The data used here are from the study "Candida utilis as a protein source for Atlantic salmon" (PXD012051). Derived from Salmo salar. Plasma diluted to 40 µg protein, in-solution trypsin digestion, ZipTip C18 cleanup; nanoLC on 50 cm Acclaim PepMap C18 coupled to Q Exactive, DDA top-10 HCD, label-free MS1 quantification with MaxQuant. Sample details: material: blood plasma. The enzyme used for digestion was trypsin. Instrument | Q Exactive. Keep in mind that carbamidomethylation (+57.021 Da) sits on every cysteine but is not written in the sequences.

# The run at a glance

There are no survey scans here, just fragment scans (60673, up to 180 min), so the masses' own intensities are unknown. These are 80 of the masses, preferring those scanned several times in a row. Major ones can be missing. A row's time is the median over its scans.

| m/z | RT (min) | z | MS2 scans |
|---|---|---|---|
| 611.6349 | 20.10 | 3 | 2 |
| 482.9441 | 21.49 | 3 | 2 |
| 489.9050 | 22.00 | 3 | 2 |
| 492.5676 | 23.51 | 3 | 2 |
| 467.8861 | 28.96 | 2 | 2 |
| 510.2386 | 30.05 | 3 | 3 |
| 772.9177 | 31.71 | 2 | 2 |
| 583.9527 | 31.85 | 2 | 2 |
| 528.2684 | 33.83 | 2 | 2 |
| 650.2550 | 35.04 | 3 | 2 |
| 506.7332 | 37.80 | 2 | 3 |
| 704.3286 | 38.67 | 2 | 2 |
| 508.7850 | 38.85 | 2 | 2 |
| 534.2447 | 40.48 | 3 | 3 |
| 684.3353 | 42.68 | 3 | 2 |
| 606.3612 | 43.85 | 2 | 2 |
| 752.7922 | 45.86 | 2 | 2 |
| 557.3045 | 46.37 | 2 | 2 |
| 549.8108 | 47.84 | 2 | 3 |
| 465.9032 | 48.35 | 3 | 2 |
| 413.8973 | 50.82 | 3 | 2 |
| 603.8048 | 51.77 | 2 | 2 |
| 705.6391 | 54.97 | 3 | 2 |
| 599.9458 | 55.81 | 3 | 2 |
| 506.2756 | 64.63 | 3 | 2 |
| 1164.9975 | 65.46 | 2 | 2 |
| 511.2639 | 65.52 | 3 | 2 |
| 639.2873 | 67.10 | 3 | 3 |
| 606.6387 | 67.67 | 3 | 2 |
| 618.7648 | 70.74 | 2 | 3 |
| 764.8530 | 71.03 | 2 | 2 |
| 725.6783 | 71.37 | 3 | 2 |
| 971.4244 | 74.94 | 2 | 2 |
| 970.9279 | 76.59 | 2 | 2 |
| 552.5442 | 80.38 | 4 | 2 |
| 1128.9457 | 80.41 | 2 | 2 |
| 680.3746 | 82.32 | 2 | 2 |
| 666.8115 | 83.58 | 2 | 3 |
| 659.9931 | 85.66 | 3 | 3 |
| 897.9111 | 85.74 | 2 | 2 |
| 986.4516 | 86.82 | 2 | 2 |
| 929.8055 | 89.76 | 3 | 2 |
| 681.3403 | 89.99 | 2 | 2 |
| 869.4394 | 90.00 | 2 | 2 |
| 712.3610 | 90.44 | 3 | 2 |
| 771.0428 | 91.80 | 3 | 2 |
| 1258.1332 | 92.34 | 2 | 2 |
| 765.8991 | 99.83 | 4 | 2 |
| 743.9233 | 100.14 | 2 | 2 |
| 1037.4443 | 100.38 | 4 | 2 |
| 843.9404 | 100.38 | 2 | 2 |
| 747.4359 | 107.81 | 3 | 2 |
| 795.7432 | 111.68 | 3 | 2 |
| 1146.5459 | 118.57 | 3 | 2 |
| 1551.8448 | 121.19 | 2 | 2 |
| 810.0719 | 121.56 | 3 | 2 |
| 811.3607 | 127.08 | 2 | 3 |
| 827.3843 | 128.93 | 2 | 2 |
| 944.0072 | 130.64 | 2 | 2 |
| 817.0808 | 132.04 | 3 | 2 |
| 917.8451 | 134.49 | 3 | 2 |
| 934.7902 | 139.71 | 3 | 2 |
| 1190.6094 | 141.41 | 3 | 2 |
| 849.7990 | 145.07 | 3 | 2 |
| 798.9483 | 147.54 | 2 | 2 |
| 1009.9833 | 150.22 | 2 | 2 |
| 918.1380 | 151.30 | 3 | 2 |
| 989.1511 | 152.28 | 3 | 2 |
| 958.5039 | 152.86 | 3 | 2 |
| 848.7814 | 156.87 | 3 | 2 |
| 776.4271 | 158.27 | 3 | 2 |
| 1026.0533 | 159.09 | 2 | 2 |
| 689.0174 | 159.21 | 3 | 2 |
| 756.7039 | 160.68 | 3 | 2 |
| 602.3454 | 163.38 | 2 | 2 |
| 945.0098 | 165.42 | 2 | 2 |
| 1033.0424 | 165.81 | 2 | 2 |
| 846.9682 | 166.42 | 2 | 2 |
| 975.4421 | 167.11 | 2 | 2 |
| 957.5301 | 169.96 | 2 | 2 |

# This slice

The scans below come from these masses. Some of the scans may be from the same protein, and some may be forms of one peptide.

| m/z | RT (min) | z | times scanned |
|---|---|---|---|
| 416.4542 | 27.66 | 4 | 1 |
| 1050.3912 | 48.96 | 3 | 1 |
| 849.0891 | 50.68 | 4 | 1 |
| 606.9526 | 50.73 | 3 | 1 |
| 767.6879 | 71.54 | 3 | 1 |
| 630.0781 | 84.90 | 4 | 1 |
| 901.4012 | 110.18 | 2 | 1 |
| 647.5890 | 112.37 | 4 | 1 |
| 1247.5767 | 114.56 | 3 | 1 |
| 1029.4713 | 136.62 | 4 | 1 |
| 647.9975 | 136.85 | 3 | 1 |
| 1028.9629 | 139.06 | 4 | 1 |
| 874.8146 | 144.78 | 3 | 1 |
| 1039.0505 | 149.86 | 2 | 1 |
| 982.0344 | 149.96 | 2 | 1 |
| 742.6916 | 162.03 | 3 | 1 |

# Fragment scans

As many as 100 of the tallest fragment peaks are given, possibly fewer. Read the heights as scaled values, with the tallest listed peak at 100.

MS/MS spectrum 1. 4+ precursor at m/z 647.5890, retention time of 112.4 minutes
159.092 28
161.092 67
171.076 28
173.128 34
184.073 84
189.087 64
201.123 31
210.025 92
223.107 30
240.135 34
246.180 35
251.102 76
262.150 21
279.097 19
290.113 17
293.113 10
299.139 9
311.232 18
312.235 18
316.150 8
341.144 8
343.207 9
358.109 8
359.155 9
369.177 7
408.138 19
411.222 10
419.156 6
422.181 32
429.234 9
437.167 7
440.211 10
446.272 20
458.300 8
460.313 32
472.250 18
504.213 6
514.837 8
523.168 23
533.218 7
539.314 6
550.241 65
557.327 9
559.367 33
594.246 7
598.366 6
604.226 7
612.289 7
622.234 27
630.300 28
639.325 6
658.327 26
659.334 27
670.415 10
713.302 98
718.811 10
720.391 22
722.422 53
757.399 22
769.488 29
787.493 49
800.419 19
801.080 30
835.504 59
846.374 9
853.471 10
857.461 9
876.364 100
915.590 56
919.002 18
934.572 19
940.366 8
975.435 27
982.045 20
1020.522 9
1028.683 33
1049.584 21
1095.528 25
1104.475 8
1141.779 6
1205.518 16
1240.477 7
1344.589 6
Rank 1: STGSYEKEMDGSSSLIKDIVTLVK
Confidence: 90%
Not ruled out: nothing close
Explained peaks: {"161.092": "a2", "171.076": "b2-H2O", "189.087": "b2", "246.180": "y2", "429.234": "int. DIVT", "437.167": "int. GSYE", "458.300": "y8^2+", "460.313": "y4", "504.213": "int. KEMD", "514.837": "y9^2+", "769.488": "y7-H2O", "787.493": "y7", "800.419": "y22^3+", "853.471": "y16^2+", "915.590": "y8", "982.045": "y18^2+", "1028.683": "y9"}
Likely also present: FSDIGEDSVMVVWEAPR, charge 3, m/z 646.31; its peaks: y3 343.207, y4 472.250, y5 658.327, y6 757.399

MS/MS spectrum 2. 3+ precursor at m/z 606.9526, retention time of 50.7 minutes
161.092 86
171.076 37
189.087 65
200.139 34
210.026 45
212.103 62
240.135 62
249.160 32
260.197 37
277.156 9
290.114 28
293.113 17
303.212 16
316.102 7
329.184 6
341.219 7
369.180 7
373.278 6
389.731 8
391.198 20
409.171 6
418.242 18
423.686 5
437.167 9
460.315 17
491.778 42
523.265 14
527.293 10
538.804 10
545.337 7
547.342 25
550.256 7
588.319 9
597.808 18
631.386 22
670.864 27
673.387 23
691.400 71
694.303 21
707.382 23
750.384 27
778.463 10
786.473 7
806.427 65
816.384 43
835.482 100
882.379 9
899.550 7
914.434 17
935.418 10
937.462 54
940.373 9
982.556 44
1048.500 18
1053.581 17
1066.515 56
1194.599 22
Against scan 1, this peptide measures about 768.49 Da lighter. The peaks in common include scan 1's b2. Moved by the same mass, divided by the ion's charge: scan 1's y9 to 260.197 (y2 here), y18^2+ to 597.808 (y11^2+ here).
Rank 1: STGSYEKEMDGSSSLIK
Confidence: 99%
Not ruled out: nothing close
Explained peaks: {"161.092": "a2", "171.076": "b2-H2O", "189.087": "b2", "260.197": "y2", "293.113": "int. YE", "373.278": "y3", "409.171": "int. TGSY", "437.167": "int. GSYE", "460.315": "y4", "547.342": "y5", "597.808": "y11^2+", "673.387": "y7-H2O", "691.400": "y7", "806.427": "y8", "882.379": "b8", "937.462": "y9", "1048.500": "y10-H2O", "1066.515": "y10", "1194.599": "y11"}

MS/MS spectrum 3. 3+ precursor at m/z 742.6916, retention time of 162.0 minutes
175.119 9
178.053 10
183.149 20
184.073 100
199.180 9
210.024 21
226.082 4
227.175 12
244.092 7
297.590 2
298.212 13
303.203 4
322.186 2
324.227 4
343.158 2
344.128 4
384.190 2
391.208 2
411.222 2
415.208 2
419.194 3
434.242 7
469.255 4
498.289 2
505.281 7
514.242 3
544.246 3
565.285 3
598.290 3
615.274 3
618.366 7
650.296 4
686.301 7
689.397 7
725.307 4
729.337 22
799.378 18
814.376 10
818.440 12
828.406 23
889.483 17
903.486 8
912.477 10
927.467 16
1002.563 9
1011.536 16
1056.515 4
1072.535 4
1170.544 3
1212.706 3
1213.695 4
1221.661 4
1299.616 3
Rank 1: TPMDVAQAIENEVVMEFFR
Confidence: 99%
Not ruled out: nothing close
Explained peaks: {"175.119": "y1", "322.186": "y2", "343.158": "int. NEV", "344.128": "int. PMD", "469.255": "y3", "544.246": "b5", "598.290": "y4", "615.274": "b6", "650.296": "y10^2+", "729.337": "y5", "814.376": "b8", "828.406": "y6", "927.467": "b9", "1056.515": "b10", "1170.544": "b11", "1299.616": "y10"}

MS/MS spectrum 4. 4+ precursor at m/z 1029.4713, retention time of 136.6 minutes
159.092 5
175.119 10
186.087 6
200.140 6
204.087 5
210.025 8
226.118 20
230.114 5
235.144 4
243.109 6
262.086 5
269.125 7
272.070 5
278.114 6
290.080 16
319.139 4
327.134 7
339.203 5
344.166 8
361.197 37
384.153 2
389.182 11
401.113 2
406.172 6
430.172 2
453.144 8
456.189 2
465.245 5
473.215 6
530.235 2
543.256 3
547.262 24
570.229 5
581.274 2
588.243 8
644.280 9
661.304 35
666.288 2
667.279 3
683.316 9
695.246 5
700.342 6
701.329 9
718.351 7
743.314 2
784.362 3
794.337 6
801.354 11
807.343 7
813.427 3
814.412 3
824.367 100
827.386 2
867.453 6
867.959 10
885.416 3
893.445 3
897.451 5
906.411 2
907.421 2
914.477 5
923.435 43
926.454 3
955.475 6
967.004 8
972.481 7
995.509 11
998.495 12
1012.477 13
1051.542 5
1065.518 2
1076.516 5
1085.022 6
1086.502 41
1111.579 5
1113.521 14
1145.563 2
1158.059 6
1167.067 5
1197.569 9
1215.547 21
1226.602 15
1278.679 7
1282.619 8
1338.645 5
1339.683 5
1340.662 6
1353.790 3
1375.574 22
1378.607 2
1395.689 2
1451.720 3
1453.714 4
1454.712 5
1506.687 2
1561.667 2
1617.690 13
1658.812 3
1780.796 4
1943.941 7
Rank 1: GTQGFNILTGEFVDHVLDPQYYGGQCEYVYNGEWR isolated at M+3
Confidence: 90%
Not ruled out: nothing close
Explained peaks: {"159.092": "imm(W)", "175.119": "y1", "186.087": "int. QG", "226.118": "int. PQ", "230.114": "int. TQ", "243.109": "int. GGQ", "262.086": "int. CE-CO", "269.125": "b3-H2O", "272.070": "int. CE-H2O", "278.114": "int. YN", "290.080": "int. CE", "319.139": "int. GFN", "327.134": "b4-NH3", "361.197": "y2", "384.153": "int. YYG", "389.182": "int. PQY", "406.172": "int. YGGQ", "453.144": "int. CEY", "465.245": "int. DHVL", "473.215": "b5-H2O", "530.235": "y4-NH3", "547.262": "y4", "588.243": "b6-NH3", "644.280": "y5-NH3", "661.304": "y5", "666.288": "int. PQYYGG", "700.342": "b7-H2O", "701.329": "b7-NH3", "718.351": "b7", "743.314": "y11-H2O^2+", "807.343": "y6-NH3", "813.427": "b8-H2O", "814.412": "b8-NH3", "824.367": "y6", "906.411": "y7-NH3", "907.421": "y7-NH3 13C", "914.477": "b9-H2O", "923.435": "y7", "972.481": "b18^2+", "1076.516": "b20-NH3^2+", "1085.022": "b20^2+", "1086.502": "y8", "1158.059": "b21-NH3^2+", "1215.547": "y9", "1375.574": "y10", "1617.690": "y13", "1943.941": "b18"}

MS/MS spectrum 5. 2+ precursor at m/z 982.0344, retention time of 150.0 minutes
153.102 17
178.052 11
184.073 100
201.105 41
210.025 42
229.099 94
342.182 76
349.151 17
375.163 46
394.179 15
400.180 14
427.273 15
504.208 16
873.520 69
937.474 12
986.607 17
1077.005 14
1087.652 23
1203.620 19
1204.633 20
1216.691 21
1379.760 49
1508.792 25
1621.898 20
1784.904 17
Rank 1: PMLIEYETLPIFELVR
Confidence: 99%
Not ruled out: nothing close
Explained peaks: {"201.105": "a2", "229.099": "b2", "342.182": "b3", "873.520": "y7", "986.607": "y8", "1087.652": "y9", "1216.691": "y10", "1379.760": "y11", "1508.792": "y12", "1621.898": "y13"}

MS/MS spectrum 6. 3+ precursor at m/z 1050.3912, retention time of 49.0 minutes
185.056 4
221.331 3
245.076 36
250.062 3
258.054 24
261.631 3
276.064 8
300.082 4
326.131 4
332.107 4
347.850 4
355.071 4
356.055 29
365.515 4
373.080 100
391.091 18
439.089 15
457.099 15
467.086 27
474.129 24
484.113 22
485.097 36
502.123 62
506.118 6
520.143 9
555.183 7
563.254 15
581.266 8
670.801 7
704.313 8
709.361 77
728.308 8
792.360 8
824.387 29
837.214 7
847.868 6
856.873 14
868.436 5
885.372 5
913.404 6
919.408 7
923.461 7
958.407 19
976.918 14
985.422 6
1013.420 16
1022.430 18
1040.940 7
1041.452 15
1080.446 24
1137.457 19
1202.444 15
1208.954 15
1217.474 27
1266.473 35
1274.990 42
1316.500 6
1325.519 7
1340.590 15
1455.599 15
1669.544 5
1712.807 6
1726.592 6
Rank 1: CN[-17.0265]DEVDCDDESDEKDCEQVDYRQDK
Confidence: 75%
Not ruled out: nothing close
Explained peaks: {"245.076": "int. DE", "258.054": "b2", "276.064": "int. DC", "332.107": "int. DES", "355.071": "b3-H2O", "356.055": "b3-NH3", "373.080": "b3", "391.091": "int. DCD", "474.129": "a4", "484.113": "b4-H2O", "485.097": "b4-NH3", "502.123": "b4", "506.118": "int. DCDD", "563.254": "int. DYRQ", "670.801": "y10^2+", "709.361": "y5", "728.308": "y11^2+", "792.360": "y12^2+", "824.387": "y6", "847.868": "y13-H2O^2+", "856.873": "y13^2+", "923.461": "y7", "1013.420": "y16-H2O^2+", "1022.430": "y16^2+", "1137.457": "y18^2+", "1208.954": "y19-NH3^2+", "1217.474": "y19^2+", "1266.473": "y20-NH3^2+", "1274.990": "y20^2+", "1340.590": "y10"}

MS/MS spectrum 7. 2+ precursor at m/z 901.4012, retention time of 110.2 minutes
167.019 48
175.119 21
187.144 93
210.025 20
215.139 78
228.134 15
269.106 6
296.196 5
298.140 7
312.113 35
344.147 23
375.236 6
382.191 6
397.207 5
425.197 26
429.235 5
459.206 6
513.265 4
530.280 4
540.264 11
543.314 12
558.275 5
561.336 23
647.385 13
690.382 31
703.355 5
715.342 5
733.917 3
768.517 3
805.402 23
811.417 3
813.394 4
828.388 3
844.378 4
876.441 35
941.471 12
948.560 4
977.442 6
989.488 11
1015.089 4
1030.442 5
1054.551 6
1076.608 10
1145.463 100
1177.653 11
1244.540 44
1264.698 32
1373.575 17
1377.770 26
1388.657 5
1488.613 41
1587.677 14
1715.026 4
Rank 1: not identified

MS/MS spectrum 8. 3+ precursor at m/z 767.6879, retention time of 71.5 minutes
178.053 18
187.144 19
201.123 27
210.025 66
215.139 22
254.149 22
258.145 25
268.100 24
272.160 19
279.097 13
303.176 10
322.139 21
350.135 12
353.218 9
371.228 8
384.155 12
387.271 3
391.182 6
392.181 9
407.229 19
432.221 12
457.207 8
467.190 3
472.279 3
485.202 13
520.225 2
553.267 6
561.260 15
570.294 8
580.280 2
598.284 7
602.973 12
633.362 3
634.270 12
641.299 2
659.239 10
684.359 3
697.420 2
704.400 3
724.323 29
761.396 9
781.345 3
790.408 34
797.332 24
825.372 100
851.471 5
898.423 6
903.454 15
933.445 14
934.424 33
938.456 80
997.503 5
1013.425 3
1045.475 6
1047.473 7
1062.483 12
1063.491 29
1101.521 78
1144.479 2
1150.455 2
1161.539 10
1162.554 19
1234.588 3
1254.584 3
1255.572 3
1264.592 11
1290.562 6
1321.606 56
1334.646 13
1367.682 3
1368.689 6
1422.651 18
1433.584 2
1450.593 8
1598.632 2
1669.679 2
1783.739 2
Rank 1: KLIYDAFCENLHYNEDEK
Confidence: 90%
Not ruled out: nothing close
Explained peaks: {"258.145": "y2-H2O", "391.182": "y3", "520.225": "y4", "633.362": "b5", "634.270": "y5", "704.400": "b6", "797.332": "y6", "851.471": "b7", "1047.473": "y8", "1254.584": "b10", "1290.562": "y10", "1367.682": "b11", "1433.584": "y11-NH3", "1450.593": "y11", "1783.739": "y14"}
Likely also present: ITGYYITYEEAGR, charge 2, m/z 768.37; its peaks: b2 215.139, b3 272.160, y3 303.176, y4 432.221, y5 561.260, y6 724.323, y7 825.372, y8 938.456, y9 1101.521, y10 1264.592, y11 1321.606, y12 1422.651

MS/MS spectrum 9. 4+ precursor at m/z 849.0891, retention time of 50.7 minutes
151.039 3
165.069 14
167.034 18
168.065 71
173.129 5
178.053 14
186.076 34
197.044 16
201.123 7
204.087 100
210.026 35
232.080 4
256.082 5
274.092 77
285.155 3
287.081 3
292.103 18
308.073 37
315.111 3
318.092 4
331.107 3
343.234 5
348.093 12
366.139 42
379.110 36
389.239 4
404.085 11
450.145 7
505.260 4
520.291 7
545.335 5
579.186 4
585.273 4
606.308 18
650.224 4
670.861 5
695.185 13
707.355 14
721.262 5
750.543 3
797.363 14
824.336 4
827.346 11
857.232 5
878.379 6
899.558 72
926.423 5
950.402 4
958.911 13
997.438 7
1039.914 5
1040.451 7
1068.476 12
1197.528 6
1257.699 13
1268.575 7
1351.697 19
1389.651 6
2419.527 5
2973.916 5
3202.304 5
Rank 1: no confident match

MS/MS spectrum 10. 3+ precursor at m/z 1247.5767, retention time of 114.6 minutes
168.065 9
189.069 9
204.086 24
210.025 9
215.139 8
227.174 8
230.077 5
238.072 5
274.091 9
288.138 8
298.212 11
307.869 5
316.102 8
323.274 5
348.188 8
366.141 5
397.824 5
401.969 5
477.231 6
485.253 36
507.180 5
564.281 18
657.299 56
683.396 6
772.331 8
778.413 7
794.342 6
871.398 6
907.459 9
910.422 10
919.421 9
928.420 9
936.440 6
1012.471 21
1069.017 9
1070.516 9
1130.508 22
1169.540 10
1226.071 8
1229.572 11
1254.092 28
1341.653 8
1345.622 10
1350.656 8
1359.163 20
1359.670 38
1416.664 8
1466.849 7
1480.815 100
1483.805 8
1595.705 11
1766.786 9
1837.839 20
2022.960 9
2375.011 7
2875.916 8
Rank 1: GMVYDNNNNPIGNAEISVAGIN[+0.9840]HDVTTGVDGDYFR isolated at M+1
Confidence: 90%
Not ruled out: nothing close
Explained peaks: {"189.069": "b2", "230.077": "int. DN", "288.138": "b3", "485.253": "y3", "507.180": "int. YDNN", "657.299": "y5", "772.331": "y6", "871.398": "y7", "910.422": "y8-H2O", "919.421": "y17^2+", "928.420": "y8", "1012.471": "y19^2+", "1069.017": "y20^2+", "1130.508": "y10", "1226.071": "y23^2+", "1229.572": "y11", "1350.656": "y26-H2O^2+", "1359.670": "y26^2+", "1416.664": "y27^2+", "1766.786": "y16", "1837.839": "y17"}

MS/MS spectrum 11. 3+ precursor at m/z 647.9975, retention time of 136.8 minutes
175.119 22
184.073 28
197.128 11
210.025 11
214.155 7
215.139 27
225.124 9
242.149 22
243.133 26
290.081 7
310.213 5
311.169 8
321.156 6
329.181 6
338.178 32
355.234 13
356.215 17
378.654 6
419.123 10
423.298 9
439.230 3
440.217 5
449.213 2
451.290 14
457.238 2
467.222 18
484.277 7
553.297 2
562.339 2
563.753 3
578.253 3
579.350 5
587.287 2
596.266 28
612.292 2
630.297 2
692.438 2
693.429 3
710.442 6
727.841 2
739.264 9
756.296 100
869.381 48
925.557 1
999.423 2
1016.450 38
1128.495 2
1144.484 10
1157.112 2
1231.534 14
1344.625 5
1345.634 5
Rank 1: ELLIQLSQFLCEEYR isolated at M+1
Confidence: 99%
Not ruled out: nothing close
Explained peaks: {"175.119": "y1", "214.155": "int. IQ-CO", "215.139": "a2", "225.124": "b2-H2O", "242.149": "int. IQ", "243.133": "b2", "290.081": "int. CE", "311.169": "int. QLS-H2O", "321.156": "y2-NH3", "329.181": "int. QLS", "338.178": "y2", "355.234": "int. LIQ", "356.215": "b3", "378.654": "y5^2+", "419.123": "int. CEE", "449.213": "y3-H2O", "451.290": "b4-H2O", "457.238": "int. QLSQ", "467.222": "y3", "563.753": "y8-H2O^2+", "578.253": "y4-H2O", "579.350": "b5-H2O", "596.266": "y4", "692.438": "b6-H2O", "710.442": "b6", "727.841": "y11-H2O^2+", "739.264": "y5-NH3", "756.296": "y5", "869.381": "y6", "999.423": "y7-NH3", "1016.450": "y7", "1231.534": "y9", "1344.625": "y10", "1345.634": "y10 13C"}

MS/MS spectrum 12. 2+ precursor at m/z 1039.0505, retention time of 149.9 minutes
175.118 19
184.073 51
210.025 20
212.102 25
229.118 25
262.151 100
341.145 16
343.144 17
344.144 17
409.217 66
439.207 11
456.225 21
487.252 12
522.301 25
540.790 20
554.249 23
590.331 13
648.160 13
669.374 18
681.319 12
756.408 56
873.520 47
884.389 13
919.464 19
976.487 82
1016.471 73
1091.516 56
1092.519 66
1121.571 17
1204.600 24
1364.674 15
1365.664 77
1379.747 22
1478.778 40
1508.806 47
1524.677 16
Relative to scan 5, this peptide measures about 114.03 Da heavier. The peaks in common include that scan's y7, y11 and y12. Moved by the same mass: that scan's b3 to 456.225 (b4 here).
Rank 1: NPMLIEYETLPIFELVR
Confidence: 99%
Not ruled out: nothing close
Explained peaks: {"175.118": "y1", "212.102": "b2", "343.144": "b3", "439.207": "b4-NH3", "456.225": "b4", "487.252": "int. PIFE", "681.319": "b6-NH3", "873.520": "y7", "1091.516": "b9", "1092.519": "b9 13C", "1204.600": "b10", "1379.747": "y11", "1508.806": "y12"}

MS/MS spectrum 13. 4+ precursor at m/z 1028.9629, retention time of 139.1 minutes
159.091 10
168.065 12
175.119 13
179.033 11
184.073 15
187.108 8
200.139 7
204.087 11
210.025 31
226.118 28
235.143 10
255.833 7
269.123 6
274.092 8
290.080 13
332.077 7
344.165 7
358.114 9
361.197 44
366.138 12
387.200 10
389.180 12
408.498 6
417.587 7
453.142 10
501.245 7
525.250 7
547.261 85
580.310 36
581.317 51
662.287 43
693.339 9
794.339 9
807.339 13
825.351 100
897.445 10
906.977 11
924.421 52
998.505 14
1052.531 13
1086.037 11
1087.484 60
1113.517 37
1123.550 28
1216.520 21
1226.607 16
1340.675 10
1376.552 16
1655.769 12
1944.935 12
Rank 1: GTQGFNILTGEFVDHVLDPQYYGGQCEYVYN[+0.9840]GEWR
Confidence: 90%
Not ruled out: nothing close
Explained peaks: {"159.091": "imm(W)", "175.119": "y1", "226.118": "int. PQ", "269.123": "b3-H2O", "290.080": "int. CE", "344.165": "y2-NH3", "361.197": "y2", "389.180": "int. PQY", "453.142": "int. CEY", "547.261": "y4", "662.287": "y5", "807.339": "y6-H2O", "825.351": "y6", "924.421": "y7", "1087.484": "y8", "1216.520": "y9", "1376.552": "y10"}

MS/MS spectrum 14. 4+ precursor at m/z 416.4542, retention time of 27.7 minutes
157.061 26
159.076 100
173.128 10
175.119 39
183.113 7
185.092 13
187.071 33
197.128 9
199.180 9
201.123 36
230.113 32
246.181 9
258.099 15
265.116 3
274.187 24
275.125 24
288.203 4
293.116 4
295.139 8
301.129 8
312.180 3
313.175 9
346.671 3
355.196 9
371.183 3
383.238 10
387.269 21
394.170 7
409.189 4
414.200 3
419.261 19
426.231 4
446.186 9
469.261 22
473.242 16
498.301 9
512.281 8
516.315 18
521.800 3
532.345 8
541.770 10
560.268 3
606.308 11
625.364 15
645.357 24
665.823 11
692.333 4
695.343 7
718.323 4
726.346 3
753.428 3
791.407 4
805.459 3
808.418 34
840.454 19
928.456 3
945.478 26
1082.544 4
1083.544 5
Rank 1: SDIQHHHYEELVR
Confidence: 98%
Not ruled out: nothing close
Explained peaks: {"175.119": "y1", "274.187": "y2", "387.269": "y3", "473.242": "y7^2+", "498.301": "y4-H2O", "516.315": "y4", "541.770": "y8^2+", "645.357": "y5", "665.823": "y10-NH3^2+", "718.323": "b6", "808.418": "y6", "928.456": "y7-NH3", "945.478": "y7", "1082.544": "y8", "1083.544": "y8 13C"}

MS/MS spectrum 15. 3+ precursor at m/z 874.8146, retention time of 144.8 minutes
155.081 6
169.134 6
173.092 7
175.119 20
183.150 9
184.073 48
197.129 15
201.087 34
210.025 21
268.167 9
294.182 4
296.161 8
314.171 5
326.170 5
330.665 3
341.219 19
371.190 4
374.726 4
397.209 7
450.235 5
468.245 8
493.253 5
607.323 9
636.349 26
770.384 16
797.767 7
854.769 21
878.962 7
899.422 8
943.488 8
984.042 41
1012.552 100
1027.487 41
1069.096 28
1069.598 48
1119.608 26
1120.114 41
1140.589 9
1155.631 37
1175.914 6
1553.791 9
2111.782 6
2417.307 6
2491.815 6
Rank 1: EALATIGPISVAIDATRPLFTFYR
Confidence: 90%
Not ruled out: nothing close
Explained peaks: {"155.081": "int. GP", "173.092": "a2", "175.119": "y1", "201.087": "b2", "268.167": "int. IGP", "296.161": "b3-H2O", "314.171": "b3", "371.190": "int. AIDA", "468.245": "b5-H2O", "636.349": "y10^2+", "984.042": "y17^2+", "1012.552": "y18^2+", "1069.096": "y19^2+", "1069.598": "b21^2+", "1119.608": "y20^2+", "1120.114": "y20^2+ 13C"}

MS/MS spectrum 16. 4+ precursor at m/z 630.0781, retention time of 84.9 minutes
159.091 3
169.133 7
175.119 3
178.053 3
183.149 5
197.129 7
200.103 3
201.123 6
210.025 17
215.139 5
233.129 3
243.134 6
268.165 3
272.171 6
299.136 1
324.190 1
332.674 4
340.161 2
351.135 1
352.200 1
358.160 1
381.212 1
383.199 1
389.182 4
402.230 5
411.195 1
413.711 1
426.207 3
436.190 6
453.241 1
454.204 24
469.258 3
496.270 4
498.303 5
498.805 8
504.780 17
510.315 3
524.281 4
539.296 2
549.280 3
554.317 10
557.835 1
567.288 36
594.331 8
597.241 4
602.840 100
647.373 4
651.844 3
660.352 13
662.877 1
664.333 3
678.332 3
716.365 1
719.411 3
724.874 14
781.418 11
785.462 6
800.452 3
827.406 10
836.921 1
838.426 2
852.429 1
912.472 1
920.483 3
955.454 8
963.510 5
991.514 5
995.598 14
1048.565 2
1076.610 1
Rank 1: QTHSVHHQNKVHYVHQRPQR isolated at M+1
Confidence: 35%
Not ruled out: nothing close
Explained peaks: {"175.119": "y1", "383.199": "y3-NH3", "426.207": "a4", "436.190": "b4-H2O", "454.204": "b4", "539.296": "y4-NH3", "651.844": "y10-NH3^2+", "660.352": "y10^2+", "781.418": "y12^2+", "827.406": "b7", "955.454": "b8"}

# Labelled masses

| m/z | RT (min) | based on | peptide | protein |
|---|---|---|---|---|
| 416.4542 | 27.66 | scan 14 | SDIQHHHYEELVR | cpn1 |
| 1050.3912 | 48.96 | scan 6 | CN[-17.0265]DEVDCDDESDEKDCEQVDYRQDK (uncertain) | c8a, if the peptide is right |
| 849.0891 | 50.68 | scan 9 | unassigned | - |
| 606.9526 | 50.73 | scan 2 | STGSYEKEMDGSSSLIK | c8a |
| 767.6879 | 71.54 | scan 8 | KLIYDAFCENLHYNEDEK | c8a |
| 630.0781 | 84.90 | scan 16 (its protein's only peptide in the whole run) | QTHSVHHQNKVHYVHQRPQR isolated at M+1 (only a guess) | Insulin-like growth factor 1b (A0A247QL59), if the peptide is right (rests on one peptide) |
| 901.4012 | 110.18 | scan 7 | unassigned | - |
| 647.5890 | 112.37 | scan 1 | STGSYEKEMDGSSSLIKDIVTLVK | c8a |
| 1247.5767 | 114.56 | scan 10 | GMVYDNNNNPIGNAEISVAGIN[+0.9840]HDVTTGVDGDYFR isolated at M+1 | cpn1 |
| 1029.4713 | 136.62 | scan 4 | GTQGFNILTGEFVDHVLDPQYYGGQCEYVYNGEWR isolated at M+3 | c8a |
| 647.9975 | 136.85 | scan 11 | ELLIQLSQFLCEEYR isolated at M+1 | cpn1 |
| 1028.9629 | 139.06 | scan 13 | GTQGFNILTGEFVDHVLDPQYYGGQCEYVYN[+0.9840]GEWR | c8a |
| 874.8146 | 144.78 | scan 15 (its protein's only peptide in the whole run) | EALATIGPISVAIDATRPLFTFYR | CATS (rests on one peptide) |
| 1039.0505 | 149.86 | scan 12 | NPMLIEYETLPIFELVR | c8a |
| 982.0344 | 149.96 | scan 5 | PMLIEYETLPIFELVR | c8a |
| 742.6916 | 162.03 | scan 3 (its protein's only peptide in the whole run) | TPMDVAQAIENEVVMEFFR | LPP60 (rests on one peptide) |

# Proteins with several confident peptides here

- Scans 1, 2, 4, 5, 8, 12 and 13: 6 peptides of Complement component C8 alpha chain (c8a, A0A1S3LZ65). These scans cover residues 184-236, 432-455 and 484-500 of its 615 residues. Scan 6 may belong here too.
- Scans 10, 11 and 14: 3 peptides of Carboxypeptidase N catalytic chain isoform X1 (cpn1, A0ABM3DG83). These scans cover residues 25-37, 98-112 and 366-400 of its 468 residues.